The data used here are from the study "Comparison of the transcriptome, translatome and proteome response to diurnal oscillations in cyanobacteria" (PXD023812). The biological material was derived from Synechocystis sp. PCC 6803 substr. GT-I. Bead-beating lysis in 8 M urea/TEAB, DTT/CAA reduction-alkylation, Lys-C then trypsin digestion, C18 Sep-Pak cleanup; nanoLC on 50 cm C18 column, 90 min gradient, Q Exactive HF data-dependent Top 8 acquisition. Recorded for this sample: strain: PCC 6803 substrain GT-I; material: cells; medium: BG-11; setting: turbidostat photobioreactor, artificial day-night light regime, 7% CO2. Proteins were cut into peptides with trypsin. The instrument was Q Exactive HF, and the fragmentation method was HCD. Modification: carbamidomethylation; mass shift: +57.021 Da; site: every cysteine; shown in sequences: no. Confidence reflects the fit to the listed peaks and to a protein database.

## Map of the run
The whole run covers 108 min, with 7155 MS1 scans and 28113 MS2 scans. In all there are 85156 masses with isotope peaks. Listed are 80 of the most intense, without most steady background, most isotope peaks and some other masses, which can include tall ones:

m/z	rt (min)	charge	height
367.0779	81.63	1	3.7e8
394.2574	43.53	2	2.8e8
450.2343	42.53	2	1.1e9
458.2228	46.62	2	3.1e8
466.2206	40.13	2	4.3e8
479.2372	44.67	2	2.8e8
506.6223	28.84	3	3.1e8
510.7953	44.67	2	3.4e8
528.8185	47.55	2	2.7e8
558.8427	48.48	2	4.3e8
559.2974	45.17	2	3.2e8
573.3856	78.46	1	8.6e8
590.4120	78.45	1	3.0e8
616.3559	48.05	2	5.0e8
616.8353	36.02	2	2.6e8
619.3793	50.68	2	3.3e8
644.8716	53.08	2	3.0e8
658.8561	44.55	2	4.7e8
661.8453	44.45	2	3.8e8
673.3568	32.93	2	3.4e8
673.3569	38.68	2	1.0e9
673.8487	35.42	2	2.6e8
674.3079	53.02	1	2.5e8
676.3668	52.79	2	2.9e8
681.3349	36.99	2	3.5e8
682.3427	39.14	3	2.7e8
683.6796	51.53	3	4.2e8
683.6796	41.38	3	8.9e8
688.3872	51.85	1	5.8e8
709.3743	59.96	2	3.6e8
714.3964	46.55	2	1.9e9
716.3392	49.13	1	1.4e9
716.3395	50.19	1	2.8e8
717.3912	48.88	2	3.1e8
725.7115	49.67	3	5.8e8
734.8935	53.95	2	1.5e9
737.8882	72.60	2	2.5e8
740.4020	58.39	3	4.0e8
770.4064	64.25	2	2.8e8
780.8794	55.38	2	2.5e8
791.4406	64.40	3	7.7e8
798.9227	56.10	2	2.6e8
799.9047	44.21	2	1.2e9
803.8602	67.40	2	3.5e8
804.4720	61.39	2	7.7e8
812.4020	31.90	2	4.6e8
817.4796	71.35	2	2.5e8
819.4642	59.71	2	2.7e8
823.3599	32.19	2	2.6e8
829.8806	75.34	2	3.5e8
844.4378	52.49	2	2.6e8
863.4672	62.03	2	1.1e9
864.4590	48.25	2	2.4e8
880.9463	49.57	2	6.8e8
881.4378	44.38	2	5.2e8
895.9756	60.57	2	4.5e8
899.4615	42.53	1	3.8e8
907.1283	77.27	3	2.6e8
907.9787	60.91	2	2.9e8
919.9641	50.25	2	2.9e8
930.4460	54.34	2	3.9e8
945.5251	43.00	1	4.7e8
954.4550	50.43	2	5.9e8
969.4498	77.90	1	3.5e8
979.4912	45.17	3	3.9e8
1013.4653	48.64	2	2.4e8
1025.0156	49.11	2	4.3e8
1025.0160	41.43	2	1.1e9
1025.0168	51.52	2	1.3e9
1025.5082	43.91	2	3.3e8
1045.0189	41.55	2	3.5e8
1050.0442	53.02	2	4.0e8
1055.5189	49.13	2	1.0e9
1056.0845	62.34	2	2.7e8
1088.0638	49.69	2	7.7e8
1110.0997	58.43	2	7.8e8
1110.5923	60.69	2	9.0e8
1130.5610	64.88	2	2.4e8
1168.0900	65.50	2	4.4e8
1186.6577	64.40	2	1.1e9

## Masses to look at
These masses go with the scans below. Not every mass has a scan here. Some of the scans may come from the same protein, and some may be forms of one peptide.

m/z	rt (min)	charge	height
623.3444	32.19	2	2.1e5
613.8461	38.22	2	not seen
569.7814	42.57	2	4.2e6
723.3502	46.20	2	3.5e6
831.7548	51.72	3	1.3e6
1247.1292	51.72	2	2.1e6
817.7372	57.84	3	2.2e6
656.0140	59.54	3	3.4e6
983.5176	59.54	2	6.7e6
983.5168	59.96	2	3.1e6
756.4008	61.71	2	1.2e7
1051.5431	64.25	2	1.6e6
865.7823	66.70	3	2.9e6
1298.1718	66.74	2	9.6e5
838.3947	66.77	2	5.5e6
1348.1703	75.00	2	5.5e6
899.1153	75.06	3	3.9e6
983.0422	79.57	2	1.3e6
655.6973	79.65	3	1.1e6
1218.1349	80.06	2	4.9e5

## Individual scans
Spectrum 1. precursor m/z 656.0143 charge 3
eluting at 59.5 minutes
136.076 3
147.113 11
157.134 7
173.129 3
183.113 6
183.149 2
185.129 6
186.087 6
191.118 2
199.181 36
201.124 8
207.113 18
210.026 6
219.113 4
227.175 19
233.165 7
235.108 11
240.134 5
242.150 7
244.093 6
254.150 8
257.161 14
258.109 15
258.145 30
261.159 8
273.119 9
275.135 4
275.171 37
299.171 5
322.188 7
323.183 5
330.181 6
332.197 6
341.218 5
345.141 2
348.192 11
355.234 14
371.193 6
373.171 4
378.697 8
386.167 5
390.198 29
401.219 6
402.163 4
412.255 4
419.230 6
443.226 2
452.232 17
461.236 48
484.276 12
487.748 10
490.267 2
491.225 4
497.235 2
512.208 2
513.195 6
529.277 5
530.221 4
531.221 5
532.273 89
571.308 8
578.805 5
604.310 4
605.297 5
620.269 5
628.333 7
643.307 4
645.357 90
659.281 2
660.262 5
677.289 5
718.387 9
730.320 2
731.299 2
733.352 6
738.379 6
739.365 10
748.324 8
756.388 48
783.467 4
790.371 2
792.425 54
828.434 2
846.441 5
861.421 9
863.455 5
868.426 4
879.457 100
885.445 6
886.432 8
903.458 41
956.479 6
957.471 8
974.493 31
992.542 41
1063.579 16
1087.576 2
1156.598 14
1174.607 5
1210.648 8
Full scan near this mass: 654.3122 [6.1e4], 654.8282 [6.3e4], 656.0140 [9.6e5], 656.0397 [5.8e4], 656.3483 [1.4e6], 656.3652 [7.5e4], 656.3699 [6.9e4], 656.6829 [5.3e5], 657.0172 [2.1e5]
Peak labels:
mz,ion
147.113,y1
157.134,internal AL-CO
173.129,internal LS-CO
183.113,internal LS-H2O
185.129,internal AL
186.087,internal GQ
191.118,internal FA-CO
199.181,a2
201.124,internal LS
207.113,internal SF-CO
219.113,internal FA
227.175,b2
233.165,internal FL-CO
235.108,internal SF
242.150,internal LQ
244.093,internal DQ
257.161,y2-H2O
258.109,internal QE
258.145,y2-NH3
261.159,internal FL
273.119,internal SGQ
275.171,y2
323.183,y6++
330.181,internal LSF-H2O
332.197,internal FAL
345.141,internal QES
348.192,internal LSF
355.234,b3
371.193,internal LQE
373.171,y3-NH3
386.167,internal AADQ
390.198,y3
402.163,internal QESG
419.230,internal FALS
443.226,y4-H2O
461.236,y4
484.276,b4
532.273,y5
571.308,b5
628.333,b6
645.357,y6
738.379,b7-H2O
739.365,b7-NH3
756.388,b7
792.425,y7
861.421,y16-H2O++
879.457,y8
885.445,b8-H2O
886.432,b8-NH3
903.458,b8
956.479,b9-H2O
957.471,b9-NH3
974.493,b9
992.542,y9
1063.579,y10
1087.576,b10
1156.598,b11-H2O
1174.607,b11
1210.648,y11
Sequences that fit: {"LLQESGQFALSFLAADQK": "99%"}

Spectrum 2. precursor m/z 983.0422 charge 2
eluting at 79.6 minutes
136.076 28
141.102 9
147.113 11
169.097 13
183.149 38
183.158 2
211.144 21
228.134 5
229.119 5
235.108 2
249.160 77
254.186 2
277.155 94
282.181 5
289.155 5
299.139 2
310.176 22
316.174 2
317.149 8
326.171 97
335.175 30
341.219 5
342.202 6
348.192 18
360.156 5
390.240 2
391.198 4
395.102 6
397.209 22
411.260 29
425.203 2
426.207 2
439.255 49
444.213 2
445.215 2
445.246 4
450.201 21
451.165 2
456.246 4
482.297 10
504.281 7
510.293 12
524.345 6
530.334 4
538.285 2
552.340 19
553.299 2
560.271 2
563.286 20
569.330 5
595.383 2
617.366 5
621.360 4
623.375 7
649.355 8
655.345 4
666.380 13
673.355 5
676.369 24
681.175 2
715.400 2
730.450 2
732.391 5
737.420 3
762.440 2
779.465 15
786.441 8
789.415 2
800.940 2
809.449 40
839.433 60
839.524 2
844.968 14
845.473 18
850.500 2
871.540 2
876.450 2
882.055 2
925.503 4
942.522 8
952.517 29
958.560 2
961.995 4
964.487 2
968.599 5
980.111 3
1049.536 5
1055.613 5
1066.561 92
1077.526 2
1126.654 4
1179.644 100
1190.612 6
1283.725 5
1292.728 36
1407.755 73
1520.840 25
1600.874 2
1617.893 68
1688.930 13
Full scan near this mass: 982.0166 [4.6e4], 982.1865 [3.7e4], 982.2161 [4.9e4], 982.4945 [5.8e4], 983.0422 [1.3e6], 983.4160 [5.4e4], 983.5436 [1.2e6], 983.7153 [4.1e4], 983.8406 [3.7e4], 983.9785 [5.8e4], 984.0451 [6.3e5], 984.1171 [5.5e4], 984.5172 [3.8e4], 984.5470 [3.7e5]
Peak labels:
mz,ion
136.076,Imm-Y
141.102,internal AP-CO
147.113,y1
169.097,internal AP
183.149,internal PL-CO
211.144,internal PL
228.134,internal IN
229.119,internal LD
235.108,internal YA
249.160,a2
277.155,b2
282.181,internal APL
326.171,internal PLD
335.175,y3
341.219,internal IIN
342.202,internal LDI
348.192,b3
390.240,internal IYL
391.198,internal NIY
397.209,internal APLD
439.255,internal PLDI
445.246,b4
450.201,y4
456.246,internal DIIN
504.281,internal INIY
552.340,internal PLDII
563.286,y5
655.345,b6-H2O
666.380,internal PLDIIN
673.355,b6
676.369,y6
786.441,b7
800.940,y14-NH3++
809.449,y14++
839.433,y7
844.968,y15++
845.473,y15++ isotope
952.517,y8
1049.536,y9-NH3
1066.561,y9
1126.654,b10
1179.644,y10
1292.728,y11
1407.755,y12
1520.840,y13
1600.874,y14-NH3
1617.893,y14
1688.930,y15
Sequences that fit: {"LYAPLDIINIYLLDGMK": "99%"}

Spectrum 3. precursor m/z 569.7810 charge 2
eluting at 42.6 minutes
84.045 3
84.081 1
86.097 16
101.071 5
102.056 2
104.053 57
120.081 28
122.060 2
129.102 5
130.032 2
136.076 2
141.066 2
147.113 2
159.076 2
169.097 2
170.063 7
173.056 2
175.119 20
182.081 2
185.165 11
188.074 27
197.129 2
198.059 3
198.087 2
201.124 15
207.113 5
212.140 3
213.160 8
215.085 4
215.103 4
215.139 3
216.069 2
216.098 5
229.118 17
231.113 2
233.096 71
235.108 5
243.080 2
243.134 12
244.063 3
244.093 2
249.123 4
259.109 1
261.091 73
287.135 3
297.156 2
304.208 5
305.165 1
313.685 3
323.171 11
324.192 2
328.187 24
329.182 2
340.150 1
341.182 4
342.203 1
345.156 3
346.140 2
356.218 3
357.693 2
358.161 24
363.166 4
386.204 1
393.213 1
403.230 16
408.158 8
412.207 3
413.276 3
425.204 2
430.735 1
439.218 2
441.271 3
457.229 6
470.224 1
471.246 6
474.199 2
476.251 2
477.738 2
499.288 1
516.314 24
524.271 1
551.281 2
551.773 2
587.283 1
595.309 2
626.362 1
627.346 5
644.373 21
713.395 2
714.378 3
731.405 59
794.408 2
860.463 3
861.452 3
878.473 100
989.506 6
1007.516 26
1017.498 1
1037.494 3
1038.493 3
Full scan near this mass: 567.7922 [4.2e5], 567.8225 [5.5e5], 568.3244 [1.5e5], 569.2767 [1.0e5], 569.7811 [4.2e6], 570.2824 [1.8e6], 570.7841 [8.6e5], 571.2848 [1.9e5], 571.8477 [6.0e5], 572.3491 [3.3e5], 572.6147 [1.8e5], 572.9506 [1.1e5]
Peak labels:
mz,ion
84.045,Imm-E-H2O
86.097,Imm-L/I
101.071,Imm-Q
102.056,Imm-E
104.053,Imm-M
120.081,Imm-F
175.119,y1
185.165,internal LV-CO
198.087,internal SQ-H2O
201.124,internal VE-CO
207.113,internal FS-CO
213.160,internal LV
216.098,internal SQ
229.118,internal VE
233.096,a2
235.108,internal FS
243.080,b2-H2O
261.091,b2
287.135,y2-NH3
313.685,y5-H2O++
324.192,internal LVE-H2O
329.182,internal SQL
342.203,internal LVE
345.156,internal FSQ-H2O
357.693,y6-NH3++
363.166,internal FSQ
386.204,y3-NH3
403.230,y3
408.158,b3
430.735,y7-H2O++
476.251,internal FSQL
499.288,y4-NH3
516.314,y4
626.362,y5-H2O
627.346,y5-NH3
644.373,y5
713.395,y6-H2O
714.378,y6-NH3
731.405,y6
860.463,y7-H2O
861.452,y7-NH3
878.473,y7
989.506,y8-H2O
1007.516,y8
Sequences that fit: {"MEFSQLVER": "99%"}

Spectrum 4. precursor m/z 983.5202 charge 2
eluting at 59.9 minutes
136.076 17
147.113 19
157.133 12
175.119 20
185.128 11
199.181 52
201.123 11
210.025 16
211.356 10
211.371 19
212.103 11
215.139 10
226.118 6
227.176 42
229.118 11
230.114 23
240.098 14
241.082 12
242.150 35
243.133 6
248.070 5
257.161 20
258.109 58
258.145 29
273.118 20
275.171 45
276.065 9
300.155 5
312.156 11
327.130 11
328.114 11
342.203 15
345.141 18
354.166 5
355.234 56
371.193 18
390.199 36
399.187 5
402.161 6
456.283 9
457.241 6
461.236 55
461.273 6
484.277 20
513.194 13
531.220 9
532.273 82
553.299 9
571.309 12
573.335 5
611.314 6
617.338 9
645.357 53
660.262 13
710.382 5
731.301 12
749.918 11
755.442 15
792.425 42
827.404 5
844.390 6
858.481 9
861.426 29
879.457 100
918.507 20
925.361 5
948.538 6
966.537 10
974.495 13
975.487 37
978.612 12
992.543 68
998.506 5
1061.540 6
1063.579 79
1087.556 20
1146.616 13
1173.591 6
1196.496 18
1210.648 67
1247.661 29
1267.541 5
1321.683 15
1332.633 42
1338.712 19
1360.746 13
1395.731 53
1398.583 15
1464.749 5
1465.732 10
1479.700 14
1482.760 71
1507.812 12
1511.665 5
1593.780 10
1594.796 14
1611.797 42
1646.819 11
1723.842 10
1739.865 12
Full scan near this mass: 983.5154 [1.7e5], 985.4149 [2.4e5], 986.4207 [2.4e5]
Same neutral mass as scan 1, at another charge and at about the same time. The peaks in common include scan 1's y4, y5, y6, y7, y8, y9, y10 and y11.
Peak labels:
mz,ion
147.113,y1
157.133,internal AL-CO
185.128,internal AL
199.181,a2
201.123,internal LS
227.176,b2
230.114,internal QE-CO
240.098,internal QE-H2O
242.150,internal LQ
257.161,y2-H2O
258.109,internal QE
258.145,y2-NH3
273.118,internal SGQ
275.171,y2
327.130,internal QES-H2O
345.141,internal QES
355.234,b3
371.193,internal LQE
390.199,y3
402.161,internal QESG
456.283,a4
461.236,y4
461.273,internal LSFL
484.277,b4
532.273,y5
553.299,b5-H2O
571.309,b5
645.357,y6
792.425,y7
861.426,y16-H2O++
879.457,y8
974.495,b9
992.543,y9
1063.579,y10
1210.648,y11
1321.683,b12
1338.712,y12
1395.731,y13
1464.749,y14-H2O
1465.732,y14-NH3
1482.760,y14
1593.780,y15-H2O
1594.796,y15-H2O isotope
1611.797,y15
1739.865,y16
Sequences that fit: {"LLQESGQFALSFLAADQK": "99%"}

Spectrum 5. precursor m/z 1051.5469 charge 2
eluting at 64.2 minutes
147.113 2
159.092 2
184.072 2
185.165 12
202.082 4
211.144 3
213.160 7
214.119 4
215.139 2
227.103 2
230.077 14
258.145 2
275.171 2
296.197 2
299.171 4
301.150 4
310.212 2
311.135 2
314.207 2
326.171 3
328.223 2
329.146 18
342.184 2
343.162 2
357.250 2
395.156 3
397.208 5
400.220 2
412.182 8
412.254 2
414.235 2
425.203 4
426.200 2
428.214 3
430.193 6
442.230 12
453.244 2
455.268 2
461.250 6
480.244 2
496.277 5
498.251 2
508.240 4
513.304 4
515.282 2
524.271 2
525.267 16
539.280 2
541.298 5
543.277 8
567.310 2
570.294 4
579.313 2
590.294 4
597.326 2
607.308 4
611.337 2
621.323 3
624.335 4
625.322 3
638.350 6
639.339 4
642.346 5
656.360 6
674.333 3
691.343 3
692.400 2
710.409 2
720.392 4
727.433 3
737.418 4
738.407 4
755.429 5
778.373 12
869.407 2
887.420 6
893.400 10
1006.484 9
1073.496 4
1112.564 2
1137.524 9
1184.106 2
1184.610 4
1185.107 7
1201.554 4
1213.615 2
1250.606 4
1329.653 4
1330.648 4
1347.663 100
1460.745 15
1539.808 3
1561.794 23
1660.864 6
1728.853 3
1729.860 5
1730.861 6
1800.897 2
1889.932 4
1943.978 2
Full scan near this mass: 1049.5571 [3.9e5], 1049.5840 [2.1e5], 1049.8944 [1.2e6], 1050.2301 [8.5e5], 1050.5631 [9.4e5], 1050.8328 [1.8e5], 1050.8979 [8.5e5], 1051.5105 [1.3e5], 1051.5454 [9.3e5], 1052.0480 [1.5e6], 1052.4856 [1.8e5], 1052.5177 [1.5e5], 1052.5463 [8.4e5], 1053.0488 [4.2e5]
Peak labels:
mz,ion
147.113,y1
159.092,Imm-W
185.165,a2
202.082,internal N(deam)N-CO
211.144,internal LP
213.160,b2
214.119,internal NV
215.139,internal TL
230.077,internal N(deam)N
258.145,y2-NH3
275.171,y2
296.197,internal VTL-H2O
314.207,internal VTL
329.146,internal VN(deam)N
342.184,internal PLM
414.235,a4
425.203,b4-NH3
428.214,internal VN(deam)NV
430.193,internal N(deam)NVT
442.230,b4
455.268,internal LPLM
461.250,y3
513.304,a5
524.271,b5-NH3
541.298,b5
570.294,internal PLMLD
590.294,y4
624.335,b6-H2O
625.322,b6-NH3
642.346,b6
674.333,y11++
691.343,y5
727.433,a7
737.418,b7-H2O
738.407,b7-NH3
755.429,b7
778.373,y6
893.400,y7
1006.484,y8
1137.524,y9
1250.606,y10
1329.653,y11-H2O
1330.648,y11-H2O isotope
1347.663,y11
1460.745,y12
1561.794,y13
1660.864,y14
1889.932,y16
Sequences that fit: {"LVN(deam)NVTLPLMLDSTEWQK": "60%", "LVNN(deam)VTLPLMLDSTEWQK": "35%"}

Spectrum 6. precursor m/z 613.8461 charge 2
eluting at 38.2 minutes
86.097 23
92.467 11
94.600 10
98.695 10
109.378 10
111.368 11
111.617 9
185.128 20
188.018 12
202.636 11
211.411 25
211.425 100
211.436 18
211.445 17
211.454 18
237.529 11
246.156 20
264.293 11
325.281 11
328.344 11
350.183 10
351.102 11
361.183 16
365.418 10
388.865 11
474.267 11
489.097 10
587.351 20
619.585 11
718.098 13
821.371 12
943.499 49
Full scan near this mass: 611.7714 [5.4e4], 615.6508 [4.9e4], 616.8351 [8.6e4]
Peak labels:
mz,ion
86.097,Imm-L/I
185.128,b2
246.156,y2
361.183,y3
474.267,y4
587.351,y5
943.499,y8
Sequences that fit: {"LAVNNQLLDAR": "99%"}

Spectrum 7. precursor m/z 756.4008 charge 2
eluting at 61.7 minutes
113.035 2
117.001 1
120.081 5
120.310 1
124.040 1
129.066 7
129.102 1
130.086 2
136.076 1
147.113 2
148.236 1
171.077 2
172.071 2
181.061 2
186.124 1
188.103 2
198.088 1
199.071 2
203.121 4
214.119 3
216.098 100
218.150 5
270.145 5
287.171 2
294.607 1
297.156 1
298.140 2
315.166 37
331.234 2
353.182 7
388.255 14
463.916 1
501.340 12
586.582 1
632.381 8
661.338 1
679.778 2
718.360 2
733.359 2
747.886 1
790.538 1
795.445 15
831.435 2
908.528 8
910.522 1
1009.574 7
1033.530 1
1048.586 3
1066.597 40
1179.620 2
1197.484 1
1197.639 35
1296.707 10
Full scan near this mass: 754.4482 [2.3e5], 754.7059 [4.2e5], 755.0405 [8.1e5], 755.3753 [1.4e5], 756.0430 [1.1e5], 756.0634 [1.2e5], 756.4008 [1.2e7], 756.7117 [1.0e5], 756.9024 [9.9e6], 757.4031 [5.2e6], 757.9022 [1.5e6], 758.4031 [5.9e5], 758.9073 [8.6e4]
Peak labels:
mz,ion
129.102,y1-H2O
130.086,y1-NH3
136.076,Imm-Y
147.113,y1
186.124,internal NV-CO
188.103,a2
198.088,b2-H2O
199.071,b2-NH3
214.119,internal NV
216.098,b2
218.150,y2
287.171,a3
297.156,b3-H2O
298.140,b3-NH3
315.166,b3
331.234,y3
388.255,y4
501.340,y5
632.381,y6
747.886,precursor-NH3++
795.445,y7
908.528,y8
1009.574,y9
1048.586,y10-H2O
1066.597,y10
1179.620,y11-H2O
1197.639,y11
1296.707,y12
Sequences that fit: {"TNVMGTLYMLGLAK": "99%"}

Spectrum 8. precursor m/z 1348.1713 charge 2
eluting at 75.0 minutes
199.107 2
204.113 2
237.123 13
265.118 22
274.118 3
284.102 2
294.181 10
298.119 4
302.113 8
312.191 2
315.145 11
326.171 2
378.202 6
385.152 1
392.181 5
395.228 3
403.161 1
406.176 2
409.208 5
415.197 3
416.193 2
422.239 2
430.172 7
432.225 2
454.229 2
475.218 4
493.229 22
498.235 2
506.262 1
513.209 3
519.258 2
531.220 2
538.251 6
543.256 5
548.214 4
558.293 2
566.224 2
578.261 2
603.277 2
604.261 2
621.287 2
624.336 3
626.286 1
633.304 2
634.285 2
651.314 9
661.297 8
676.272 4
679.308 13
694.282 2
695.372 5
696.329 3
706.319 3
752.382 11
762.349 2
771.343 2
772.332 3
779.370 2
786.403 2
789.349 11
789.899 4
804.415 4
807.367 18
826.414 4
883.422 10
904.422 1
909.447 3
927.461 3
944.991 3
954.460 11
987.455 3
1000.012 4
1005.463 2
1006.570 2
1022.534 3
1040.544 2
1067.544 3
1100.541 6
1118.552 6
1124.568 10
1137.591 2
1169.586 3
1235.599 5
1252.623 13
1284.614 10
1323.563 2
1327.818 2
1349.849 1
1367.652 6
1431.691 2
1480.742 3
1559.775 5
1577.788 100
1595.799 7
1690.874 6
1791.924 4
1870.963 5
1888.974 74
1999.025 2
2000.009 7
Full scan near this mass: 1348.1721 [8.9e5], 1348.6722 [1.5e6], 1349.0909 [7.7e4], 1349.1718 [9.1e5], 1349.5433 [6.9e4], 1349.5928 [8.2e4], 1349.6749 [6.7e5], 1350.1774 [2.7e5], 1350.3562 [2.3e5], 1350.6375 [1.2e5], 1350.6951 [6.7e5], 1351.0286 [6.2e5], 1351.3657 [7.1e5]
Peak labels:
mz,ion
199.107,internal PT
237.123,a2
265.118,b2
274.118,internal DW-CO
294.181,y2
302.113,internal DW
312.191,internal PTI
315.145,internal WQ
326.171,internal PLD
378.202,b3
392.181,y3-NH3
409.208,y3
415.197,internal LDW
430.172,internal DWQ
454.229,internal PLDQ
475.218,b4-H2O
493.229,b4
538.251,y4
543.256,internal LDWQ
578.261,internal YLDW
624.336,internal PLDQGL
651.314,a5
661.297,b5-H2O
679.308,b5
752.382,y6
779.370,a6
807.367,b6
883.422,y7
904.422,b7
944.991,y17++
954.460,y8
987.455,b8-H2O
1000.012,y18-H2O++
1005.463,b8
1067.544,y9
1100.541,b9-H2O
1118.552,b9
1124.568,y10
1235.599,y11-NH3
1252.623,y11
1367.652,y12
1480.742,y13
1559.775,y14-H2O
1577.788,y14
1690.874,y15
1791.924,y16
1870.963,y17-H2O
1888.974,y17
1999.025,y18-H2O
2000.009,y18-NH3
Sequences that fit: {"TYLDWQPTIPLDQGLAMTIEDFK": "99%"}

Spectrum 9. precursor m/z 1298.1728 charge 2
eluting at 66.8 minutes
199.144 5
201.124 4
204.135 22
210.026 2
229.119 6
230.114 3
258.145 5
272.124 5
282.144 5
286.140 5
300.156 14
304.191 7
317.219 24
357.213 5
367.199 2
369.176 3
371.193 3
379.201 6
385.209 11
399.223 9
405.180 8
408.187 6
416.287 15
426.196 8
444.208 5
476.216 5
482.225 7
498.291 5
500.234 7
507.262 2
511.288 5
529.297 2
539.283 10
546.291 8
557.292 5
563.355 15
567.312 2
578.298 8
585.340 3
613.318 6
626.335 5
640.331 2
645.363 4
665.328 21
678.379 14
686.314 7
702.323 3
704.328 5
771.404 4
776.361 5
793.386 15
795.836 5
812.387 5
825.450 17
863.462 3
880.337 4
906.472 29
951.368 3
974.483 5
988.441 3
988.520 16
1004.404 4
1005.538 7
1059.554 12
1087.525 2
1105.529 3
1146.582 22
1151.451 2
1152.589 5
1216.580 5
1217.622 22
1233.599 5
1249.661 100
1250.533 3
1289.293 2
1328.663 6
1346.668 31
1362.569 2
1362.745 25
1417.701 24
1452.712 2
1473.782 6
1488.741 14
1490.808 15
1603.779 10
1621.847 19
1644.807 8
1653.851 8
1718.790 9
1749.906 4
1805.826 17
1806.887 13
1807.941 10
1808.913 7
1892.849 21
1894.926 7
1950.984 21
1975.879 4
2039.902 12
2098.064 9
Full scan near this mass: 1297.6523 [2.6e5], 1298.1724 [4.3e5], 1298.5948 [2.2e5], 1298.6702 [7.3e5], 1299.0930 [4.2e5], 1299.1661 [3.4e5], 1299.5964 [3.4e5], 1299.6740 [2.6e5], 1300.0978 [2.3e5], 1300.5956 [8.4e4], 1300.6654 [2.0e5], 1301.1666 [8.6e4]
Peak labels:
mz,ion
199.144,b2
230.114,internal QT
286.140,internal VGE
357.213,a4
367.199,b4-H2O
379.201,y3
385.209,b4
399.223,internal VGEL
498.291,b5
507.262,y4
578.298,y5
585.340,internal PFVLQ
645.363,b6
665.328,y6
771.404,b8-H2O
776.361,y7-NH3
793.386,y7
906.472,y8
974.483,b10
988.520,y9-NH3
1005.538,y9
1087.525,b11-H2O
1105.529,b11
1216.580,b12-NH3
1233.599,b12
1249.661,y11
1328.663,b13-H2O
1346.668,b13
1362.745,y12
1473.782,y13-NH3
1490.808,y13
1621.847,y14
1749.906,y15
1950.984,y18
2098.064,y19
Sequences that fit: {"VVGELFGSGQMQLPFVLQSAQTMK": "99%"}
Probable co-eluting peptide: EVASGLM(ox)SSDDAAEASAYFDFVIGK [z=2] - y2 204.135, b2 229.119, b3 300.156, y3 317.219, y4 416.287, b5 444.208, b6 557.292, y5 563.355, y6 678.379, b7 704.328, y7 825.450, y9 1059.554, y10 1146.582, y11 1217.622, y13 1417.701, y14 1488.741, y16 1718.790, y17 1805.826, y18 1892.849, y19 2039.902

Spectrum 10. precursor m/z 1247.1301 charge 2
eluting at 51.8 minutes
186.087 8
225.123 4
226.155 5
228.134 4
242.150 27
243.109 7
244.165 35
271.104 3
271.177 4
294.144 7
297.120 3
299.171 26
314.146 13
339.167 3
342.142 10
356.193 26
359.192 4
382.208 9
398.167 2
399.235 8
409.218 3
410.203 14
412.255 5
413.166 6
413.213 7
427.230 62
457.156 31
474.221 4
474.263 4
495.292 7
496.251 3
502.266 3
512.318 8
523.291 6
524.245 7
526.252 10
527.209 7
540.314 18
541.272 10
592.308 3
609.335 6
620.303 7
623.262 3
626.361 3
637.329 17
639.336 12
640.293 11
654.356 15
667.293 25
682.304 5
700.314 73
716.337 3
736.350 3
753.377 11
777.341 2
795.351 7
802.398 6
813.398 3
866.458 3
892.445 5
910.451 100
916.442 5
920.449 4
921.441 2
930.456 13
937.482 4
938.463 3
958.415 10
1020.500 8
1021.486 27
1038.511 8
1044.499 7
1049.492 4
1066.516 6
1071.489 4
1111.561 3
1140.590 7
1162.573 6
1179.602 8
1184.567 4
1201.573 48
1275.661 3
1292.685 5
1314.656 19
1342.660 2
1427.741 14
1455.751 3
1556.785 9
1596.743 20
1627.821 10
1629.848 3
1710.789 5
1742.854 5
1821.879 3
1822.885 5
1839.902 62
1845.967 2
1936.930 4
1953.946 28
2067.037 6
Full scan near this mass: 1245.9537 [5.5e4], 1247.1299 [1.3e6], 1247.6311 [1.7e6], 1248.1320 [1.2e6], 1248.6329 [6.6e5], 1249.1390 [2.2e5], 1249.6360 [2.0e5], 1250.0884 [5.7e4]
Peak labels:
mz,ion
186.087,internal NA
225.123,b2-NH3
226.155,y2-H2O
228.134,internal IN
242.150,b2
243.109,internal QN
244.165,y2
299.171,internal NAI
314.146,internal QNA
339.167,b3-NH3
356.193,b3
359.192,y3
398.167,internal NPDA
399.235,a4
409.218,b4-H2O
410.203,b4-NH3
413.166,internal PDAE
413.213,internal NAIN
427.230,b4
457.156,internal PEDD
474.221,y4
502.266,internal IYQP
512.318,a5
523.291,b5-NH3
526.252,internal PDAEL
540.314,b5
626.361,a6
637.329,b6-NH3
639.336,internal PDAELI
654.356,b6
667.293,internal PLPEDD
682.304,y6-H2O
700.314,y6
813.398,y7
892.445,y8-H2O
910.451,y8
920.449,y16++
937.482,b9
1020.500,y9-H2O
1021.486,y9-NH3
1038.511,y9
1049.492,b10-NH3
1066.516,b10
1162.573,b11-NH3
1179.602,b11
1201.573,y10
1275.661,b12-NH3
1292.685,b12
1314.656,y11
1427.741,y12
1455.751,b13
1556.785,y13
1627.821,y14
1742.854,y15
1821.879,y16-H2O
1822.885,y16-NH3
1839.902,y16
1936.930,y17-NH3
1953.946,y17
2067.037,y18
Sequences that fit: {"IQNAINPDAELIYQPLPEDDPK": "99%"}

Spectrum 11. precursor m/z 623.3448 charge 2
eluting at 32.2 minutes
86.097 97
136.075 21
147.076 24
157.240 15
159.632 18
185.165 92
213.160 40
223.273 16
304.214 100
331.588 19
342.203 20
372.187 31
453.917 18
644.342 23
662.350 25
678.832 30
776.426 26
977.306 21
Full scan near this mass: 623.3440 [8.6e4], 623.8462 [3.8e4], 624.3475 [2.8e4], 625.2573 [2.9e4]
Peak labels:
mz,ion
86.097,Imm-L/I
136.075,Imm-Y
147.076,y1
185.165,a2
213.160,b2
342.203,b3
372.187,y3
776.426,y6
Sequences that fit: {"IVEQYKLPQQ": "99%"}

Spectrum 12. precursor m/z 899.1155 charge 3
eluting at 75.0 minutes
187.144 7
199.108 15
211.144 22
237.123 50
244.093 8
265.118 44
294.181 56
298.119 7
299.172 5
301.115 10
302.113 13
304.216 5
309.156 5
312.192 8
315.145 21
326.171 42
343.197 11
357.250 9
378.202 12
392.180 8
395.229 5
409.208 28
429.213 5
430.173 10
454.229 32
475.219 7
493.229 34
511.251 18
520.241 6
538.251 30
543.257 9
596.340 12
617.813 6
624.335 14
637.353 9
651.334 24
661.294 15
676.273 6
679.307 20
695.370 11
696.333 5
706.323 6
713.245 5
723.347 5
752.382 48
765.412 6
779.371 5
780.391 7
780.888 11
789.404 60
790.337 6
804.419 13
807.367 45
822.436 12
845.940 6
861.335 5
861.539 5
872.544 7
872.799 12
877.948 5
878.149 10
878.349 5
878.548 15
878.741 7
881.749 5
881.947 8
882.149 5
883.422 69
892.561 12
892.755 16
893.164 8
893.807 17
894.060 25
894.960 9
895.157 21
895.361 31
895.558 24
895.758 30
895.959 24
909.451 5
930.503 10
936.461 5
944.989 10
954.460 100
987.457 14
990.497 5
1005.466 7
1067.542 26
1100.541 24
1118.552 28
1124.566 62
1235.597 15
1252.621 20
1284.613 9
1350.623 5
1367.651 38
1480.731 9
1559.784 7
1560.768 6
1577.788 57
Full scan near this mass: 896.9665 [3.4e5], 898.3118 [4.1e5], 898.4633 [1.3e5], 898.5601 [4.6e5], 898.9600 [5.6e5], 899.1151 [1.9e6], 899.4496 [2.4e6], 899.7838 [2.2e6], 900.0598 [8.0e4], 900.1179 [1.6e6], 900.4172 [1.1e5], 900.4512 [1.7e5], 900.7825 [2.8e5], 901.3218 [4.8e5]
Same neutral mass as scan 8, at another charge and at about the same time. Shared peaks include scan 8's y8, y9, y10, y11, y12, y13, y14 and y17++.
Peak labels:
mz,ion
199.108,internal PT
211.144,internal IP
237.123,a2
244.093,internal DQ
265.118,b2
294.181,y2
299.172,internal QGL
301.115,internal DQG
302.113,internal DW
312.192,internal PTI
315.145,internal WQ
326.171,y5++
378.202,b3
392.180,y3-NH3
409.208,y3
430.173,internal DWQ
454.229,internal PLDQ
475.219,b4-H2O
493.229,b4
511.251,internal PLDQG
520.241,y4-H2O
538.251,y4
543.257,internal LDWQ
617.813,y11-H2O++
624.335,internal PLDQGL
637.353,internal PTIPLD
651.334,y5
661.294,b5-H2O
679.307,b5
752.382,y6
779.371,a6
780.391,y14-H2O++
780.888,y14-NH3++
789.404,y14++
790.337,b6-NH3
807.367,b6
845.940,y15++
883.422,y7
944.989,y17++
954.460,y8
987.457,b8-H2O
1005.466,b8
1067.542,y9
1100.541,b9-H2O
1118.552,b9
1124.566,y10
1235.597,y11-NH3
1252.621,y11
1350.623,y12-NH3
1367.651,y12
1480.731,y13
1559.784,y14-H2O
1560.768,y14-NH3
1577.788,y14
Sequences that fit: {"TYLDWQPTIPLDQGLAMTIEDFK": "99%"}

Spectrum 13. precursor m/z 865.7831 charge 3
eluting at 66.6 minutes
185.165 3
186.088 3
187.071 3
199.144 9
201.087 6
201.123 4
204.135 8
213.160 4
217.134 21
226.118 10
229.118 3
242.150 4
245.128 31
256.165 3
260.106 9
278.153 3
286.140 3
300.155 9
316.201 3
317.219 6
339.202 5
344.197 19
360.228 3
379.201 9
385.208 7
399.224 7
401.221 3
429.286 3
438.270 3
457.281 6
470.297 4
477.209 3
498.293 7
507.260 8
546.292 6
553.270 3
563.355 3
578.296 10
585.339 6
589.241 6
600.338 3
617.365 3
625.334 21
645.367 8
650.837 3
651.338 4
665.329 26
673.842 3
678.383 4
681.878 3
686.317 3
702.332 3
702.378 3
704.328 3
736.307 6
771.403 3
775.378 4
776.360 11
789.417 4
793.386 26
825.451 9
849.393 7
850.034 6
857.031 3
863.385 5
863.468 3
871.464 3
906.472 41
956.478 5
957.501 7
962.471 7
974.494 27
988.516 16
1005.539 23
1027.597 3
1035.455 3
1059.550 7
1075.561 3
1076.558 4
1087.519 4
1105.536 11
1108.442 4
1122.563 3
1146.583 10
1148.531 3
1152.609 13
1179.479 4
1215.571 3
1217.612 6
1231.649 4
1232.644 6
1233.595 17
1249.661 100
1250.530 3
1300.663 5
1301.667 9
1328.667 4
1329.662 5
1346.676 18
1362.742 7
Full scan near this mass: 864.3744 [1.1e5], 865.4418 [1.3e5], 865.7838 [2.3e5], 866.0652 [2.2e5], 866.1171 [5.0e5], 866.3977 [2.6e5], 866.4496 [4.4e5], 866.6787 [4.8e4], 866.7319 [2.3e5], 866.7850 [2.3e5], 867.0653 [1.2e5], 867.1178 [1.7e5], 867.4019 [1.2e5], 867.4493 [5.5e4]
The same neutral mass as scan 9, in a different charge state and at about the same time. Shared peaks include scan 9's y4, y5, y6, y7, y8, y9, y11 and y12.
Peak labels:
mz,ion
185.165,internal VL-CO
186.088,internal GQ
187.071,internal GE
199.144,b2
213.160,internal VL
242.150,internal QL
245.128,y4-H2O++
256.165,b3
260.106,internal QM
278.153,y2
286.140,internal VGE
339.202,internal QLP
344.197,internal PFV
360.228,internal FVL
379.201,y3
385.208,b4
399.224,internal VGEL
457.281,internal LPFV
470.297,a5
498.293,b5
507.260,y4
578.296,y5
585.339,internal PFVLQ
617.365,a6
625.334,y11++
645.367,b6
665.329,y6
681.878,y12++
702.378,b7
771.403,b8-H2O
775.378,y7-H2O
776.360,y7-NH3
789.417,b8
793.386,y7
906.472,y8
956.478,b10-H2O
974.494,b10
988.516,y9-NH3
1005.539,y9
1087.519,b11-H2O
1105.536,b11
1152.609,y10
1231.649,y11-H2O
1232.644,y11-NH3
1233.595,b12
1249.661,y11
1328.667,b13-H2O
1329.662,b13-NH3
1346.676,b13
1362.742,y12
Sequences that fit: {"VVGELFGSGQMQLPFVLQSAQTMK": "99%"}
Probable co-eluting peptide: EVASGLM(ox)SSDDAAEASAYFDFVIGK [z=3] - y2 204.135, b2 229.118, b3 300.155, y3 317.219, y5 563.355, y6 678.383, b7 704.328, y7 825.451, y9 1059.550, b11 1108.442, y10 1146.583, b12 1179.479

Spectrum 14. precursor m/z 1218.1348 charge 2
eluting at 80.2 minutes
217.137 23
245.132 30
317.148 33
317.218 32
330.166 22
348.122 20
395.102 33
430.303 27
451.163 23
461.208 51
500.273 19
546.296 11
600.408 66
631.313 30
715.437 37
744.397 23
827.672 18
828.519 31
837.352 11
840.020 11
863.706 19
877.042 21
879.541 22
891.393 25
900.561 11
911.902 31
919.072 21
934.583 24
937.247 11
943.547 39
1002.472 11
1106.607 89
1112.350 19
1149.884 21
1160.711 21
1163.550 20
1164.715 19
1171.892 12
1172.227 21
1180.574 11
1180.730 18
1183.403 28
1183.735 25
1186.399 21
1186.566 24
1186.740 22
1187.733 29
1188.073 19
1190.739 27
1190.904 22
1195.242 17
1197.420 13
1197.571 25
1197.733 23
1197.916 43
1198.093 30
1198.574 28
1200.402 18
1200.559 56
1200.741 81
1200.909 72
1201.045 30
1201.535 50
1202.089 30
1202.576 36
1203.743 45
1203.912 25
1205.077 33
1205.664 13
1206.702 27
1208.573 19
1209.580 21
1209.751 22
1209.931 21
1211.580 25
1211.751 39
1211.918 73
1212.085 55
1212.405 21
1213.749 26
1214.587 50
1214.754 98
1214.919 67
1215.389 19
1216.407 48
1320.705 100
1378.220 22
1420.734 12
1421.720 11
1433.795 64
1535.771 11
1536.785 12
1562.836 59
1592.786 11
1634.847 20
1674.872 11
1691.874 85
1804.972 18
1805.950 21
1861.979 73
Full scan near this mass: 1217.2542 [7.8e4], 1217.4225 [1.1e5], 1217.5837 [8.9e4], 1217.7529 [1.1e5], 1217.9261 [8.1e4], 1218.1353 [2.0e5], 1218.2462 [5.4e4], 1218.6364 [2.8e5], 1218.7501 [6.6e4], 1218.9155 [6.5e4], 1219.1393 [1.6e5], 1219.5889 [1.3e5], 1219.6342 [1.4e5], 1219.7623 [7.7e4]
Peak labels:
mz,ion
217.137,a2
245.132,b2
317.218,y3
330.166,internal TDL
348.122,internal MTD
430.303,y4
461.208,b4
600.408,y6
631.313,b6
715.437,y7
744.397,b7
828.519,y8
943.547,y9
1002.472,b9
1106.607,y10
1320.705,y12
1433.795,y13
1562.836,y14
1691.874,y15
1804.972,y16
1861.979,y17
Sequences that fit: {"LMTDLGLEEIDVYDIDGLLGLK": "99%"}

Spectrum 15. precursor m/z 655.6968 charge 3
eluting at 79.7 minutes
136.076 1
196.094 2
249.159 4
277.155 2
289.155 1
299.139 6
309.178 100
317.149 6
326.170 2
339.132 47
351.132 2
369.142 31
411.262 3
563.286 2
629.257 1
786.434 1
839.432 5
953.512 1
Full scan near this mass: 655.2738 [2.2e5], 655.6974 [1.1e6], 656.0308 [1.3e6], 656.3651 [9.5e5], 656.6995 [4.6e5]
The same neutral mass as scan 2, in a different charge state and at about the same time. The peaks in common include scan 2's b2, b7, y5 and y7.
Peak labels:
mz,ion
136.076,Imm-Y
249.159,a2
277.155,b2
563.286,y5
786.434,b7
839.432,y7
Sequences that fit: {"LYAPLDIINIYLLDGMK": "90%"}

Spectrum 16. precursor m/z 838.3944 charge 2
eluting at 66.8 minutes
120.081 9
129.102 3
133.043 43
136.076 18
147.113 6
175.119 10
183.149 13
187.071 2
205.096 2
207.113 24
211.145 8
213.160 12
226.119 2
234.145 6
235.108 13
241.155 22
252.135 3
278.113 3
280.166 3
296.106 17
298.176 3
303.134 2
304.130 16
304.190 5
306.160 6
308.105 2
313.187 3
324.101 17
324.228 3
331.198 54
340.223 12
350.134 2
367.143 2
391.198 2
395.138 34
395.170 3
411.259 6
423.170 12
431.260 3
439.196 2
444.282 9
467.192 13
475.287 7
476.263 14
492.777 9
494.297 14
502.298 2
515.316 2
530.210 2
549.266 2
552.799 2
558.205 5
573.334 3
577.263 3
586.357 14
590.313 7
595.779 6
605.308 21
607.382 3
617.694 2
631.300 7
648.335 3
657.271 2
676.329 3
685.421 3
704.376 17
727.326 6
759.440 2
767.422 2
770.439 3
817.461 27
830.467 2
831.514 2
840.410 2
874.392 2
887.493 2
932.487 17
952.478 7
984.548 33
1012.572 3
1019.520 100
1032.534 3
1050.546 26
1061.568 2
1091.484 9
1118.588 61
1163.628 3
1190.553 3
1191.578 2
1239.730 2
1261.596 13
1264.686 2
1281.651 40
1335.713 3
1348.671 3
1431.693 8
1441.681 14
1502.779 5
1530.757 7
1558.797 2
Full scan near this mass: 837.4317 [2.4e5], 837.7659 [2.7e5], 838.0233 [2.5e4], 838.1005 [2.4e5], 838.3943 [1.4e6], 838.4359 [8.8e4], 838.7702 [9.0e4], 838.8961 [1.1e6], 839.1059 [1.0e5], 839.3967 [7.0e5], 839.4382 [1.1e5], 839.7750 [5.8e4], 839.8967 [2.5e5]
Peak labels:
mz,ion
120.081,Imm-F
133.043,Imm-C(cam)
136.076,Imm-Y
175.119,y1
207.113,a2
213.160,internal LV
235.108,b2
296.106,internal CY-CO
306.160,y2
308.105,internal FC
324.101,internal CY
367.143,a3
395.138,b3
423.170,internal CYV
476.263,y4
530.210,a4
558.205,b4
605.308,y5
657.271,b5
704.376,y6
817.461,y7
932.487,y8
1019.520,y9
1118.588,y10
1281.651,y11
1441.681,y12
Sequences that fit: {"SFCYVSDLVEGLMR": "99%"}
Probable co-eluting peptide: GEYGGLVYLPISAENDFVAAIPSK [z=3] - y1 147.113, b2 187.071, y2 234.145, y3 331.198, b3 350.134, y4 444.282, y5 515.316, b6 577.263, y6 586.357, b7 676.329, y7 685.421, b9 952.478, y10 1061.568, y13 1348.671

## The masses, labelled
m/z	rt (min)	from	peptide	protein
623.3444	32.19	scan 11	IVEQYKLPQQ	Slr1923 protein (P74473)
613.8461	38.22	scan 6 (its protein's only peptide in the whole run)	LAVNNQLLDAR	minC (rests on one peptide)
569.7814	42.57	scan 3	MEFSQLVER	lpxD
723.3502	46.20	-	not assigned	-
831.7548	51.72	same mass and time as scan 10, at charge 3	IQNAINPDAELIYQPLPEDDPK	rfbB
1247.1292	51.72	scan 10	IQNAINPDAELIYQPLPEDDPK	rfbB
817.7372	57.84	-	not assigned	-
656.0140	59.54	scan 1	LLQESGQFALSFLAADQK	Slr0001 protein (Q55660)
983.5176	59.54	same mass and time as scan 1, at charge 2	LLQESGQFALSFLAADQK	Slr0001 protein (Q55660)
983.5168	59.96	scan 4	LLQESGQFALSFLAADQK	Slr0001 protein (Q55660)
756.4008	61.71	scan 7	TNVMGTLYMLGLAK	rfbB
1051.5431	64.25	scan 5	LVN(deam)NVTLPLMLDSTEWQK (site uncertain)	metH
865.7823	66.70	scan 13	VVGELFGSGQMQLPFVLQSAQTMK	metH
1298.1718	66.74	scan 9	VVGELFGSGQMQLPFVLQSAQTMK	metH
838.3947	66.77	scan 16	SFCYVSDLVEGLMR	rfbB
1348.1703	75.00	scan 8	TYLDWQPTIPLDQGLAMTIEDFK	rfbB
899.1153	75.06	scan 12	TYLDWQPTIPLDQGLAMTIEDFK	rfbB
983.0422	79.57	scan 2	LYAPLDIINIYLLDGMK	metH
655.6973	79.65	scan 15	LYAPLDIINIYLLDGMK	metH
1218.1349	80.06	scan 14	LMTDLGLEEIDVYDIDGLLGLK	ppk

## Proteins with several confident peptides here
- Scans 2, 5, 9, 13 and 15: 3 peptides of Methionine synthase (metH, Q55786). These scans cover residues 404-421 and 664-704 of its 1195 residues.
- Scans 7, 8, 10, 12 and 16: 4 peptides of UDP-glucuronate decarboxylase (rfbB, P74036). These scans cover residues 109-122, 229-242, 269-290 and 301-323 of its 328 residues.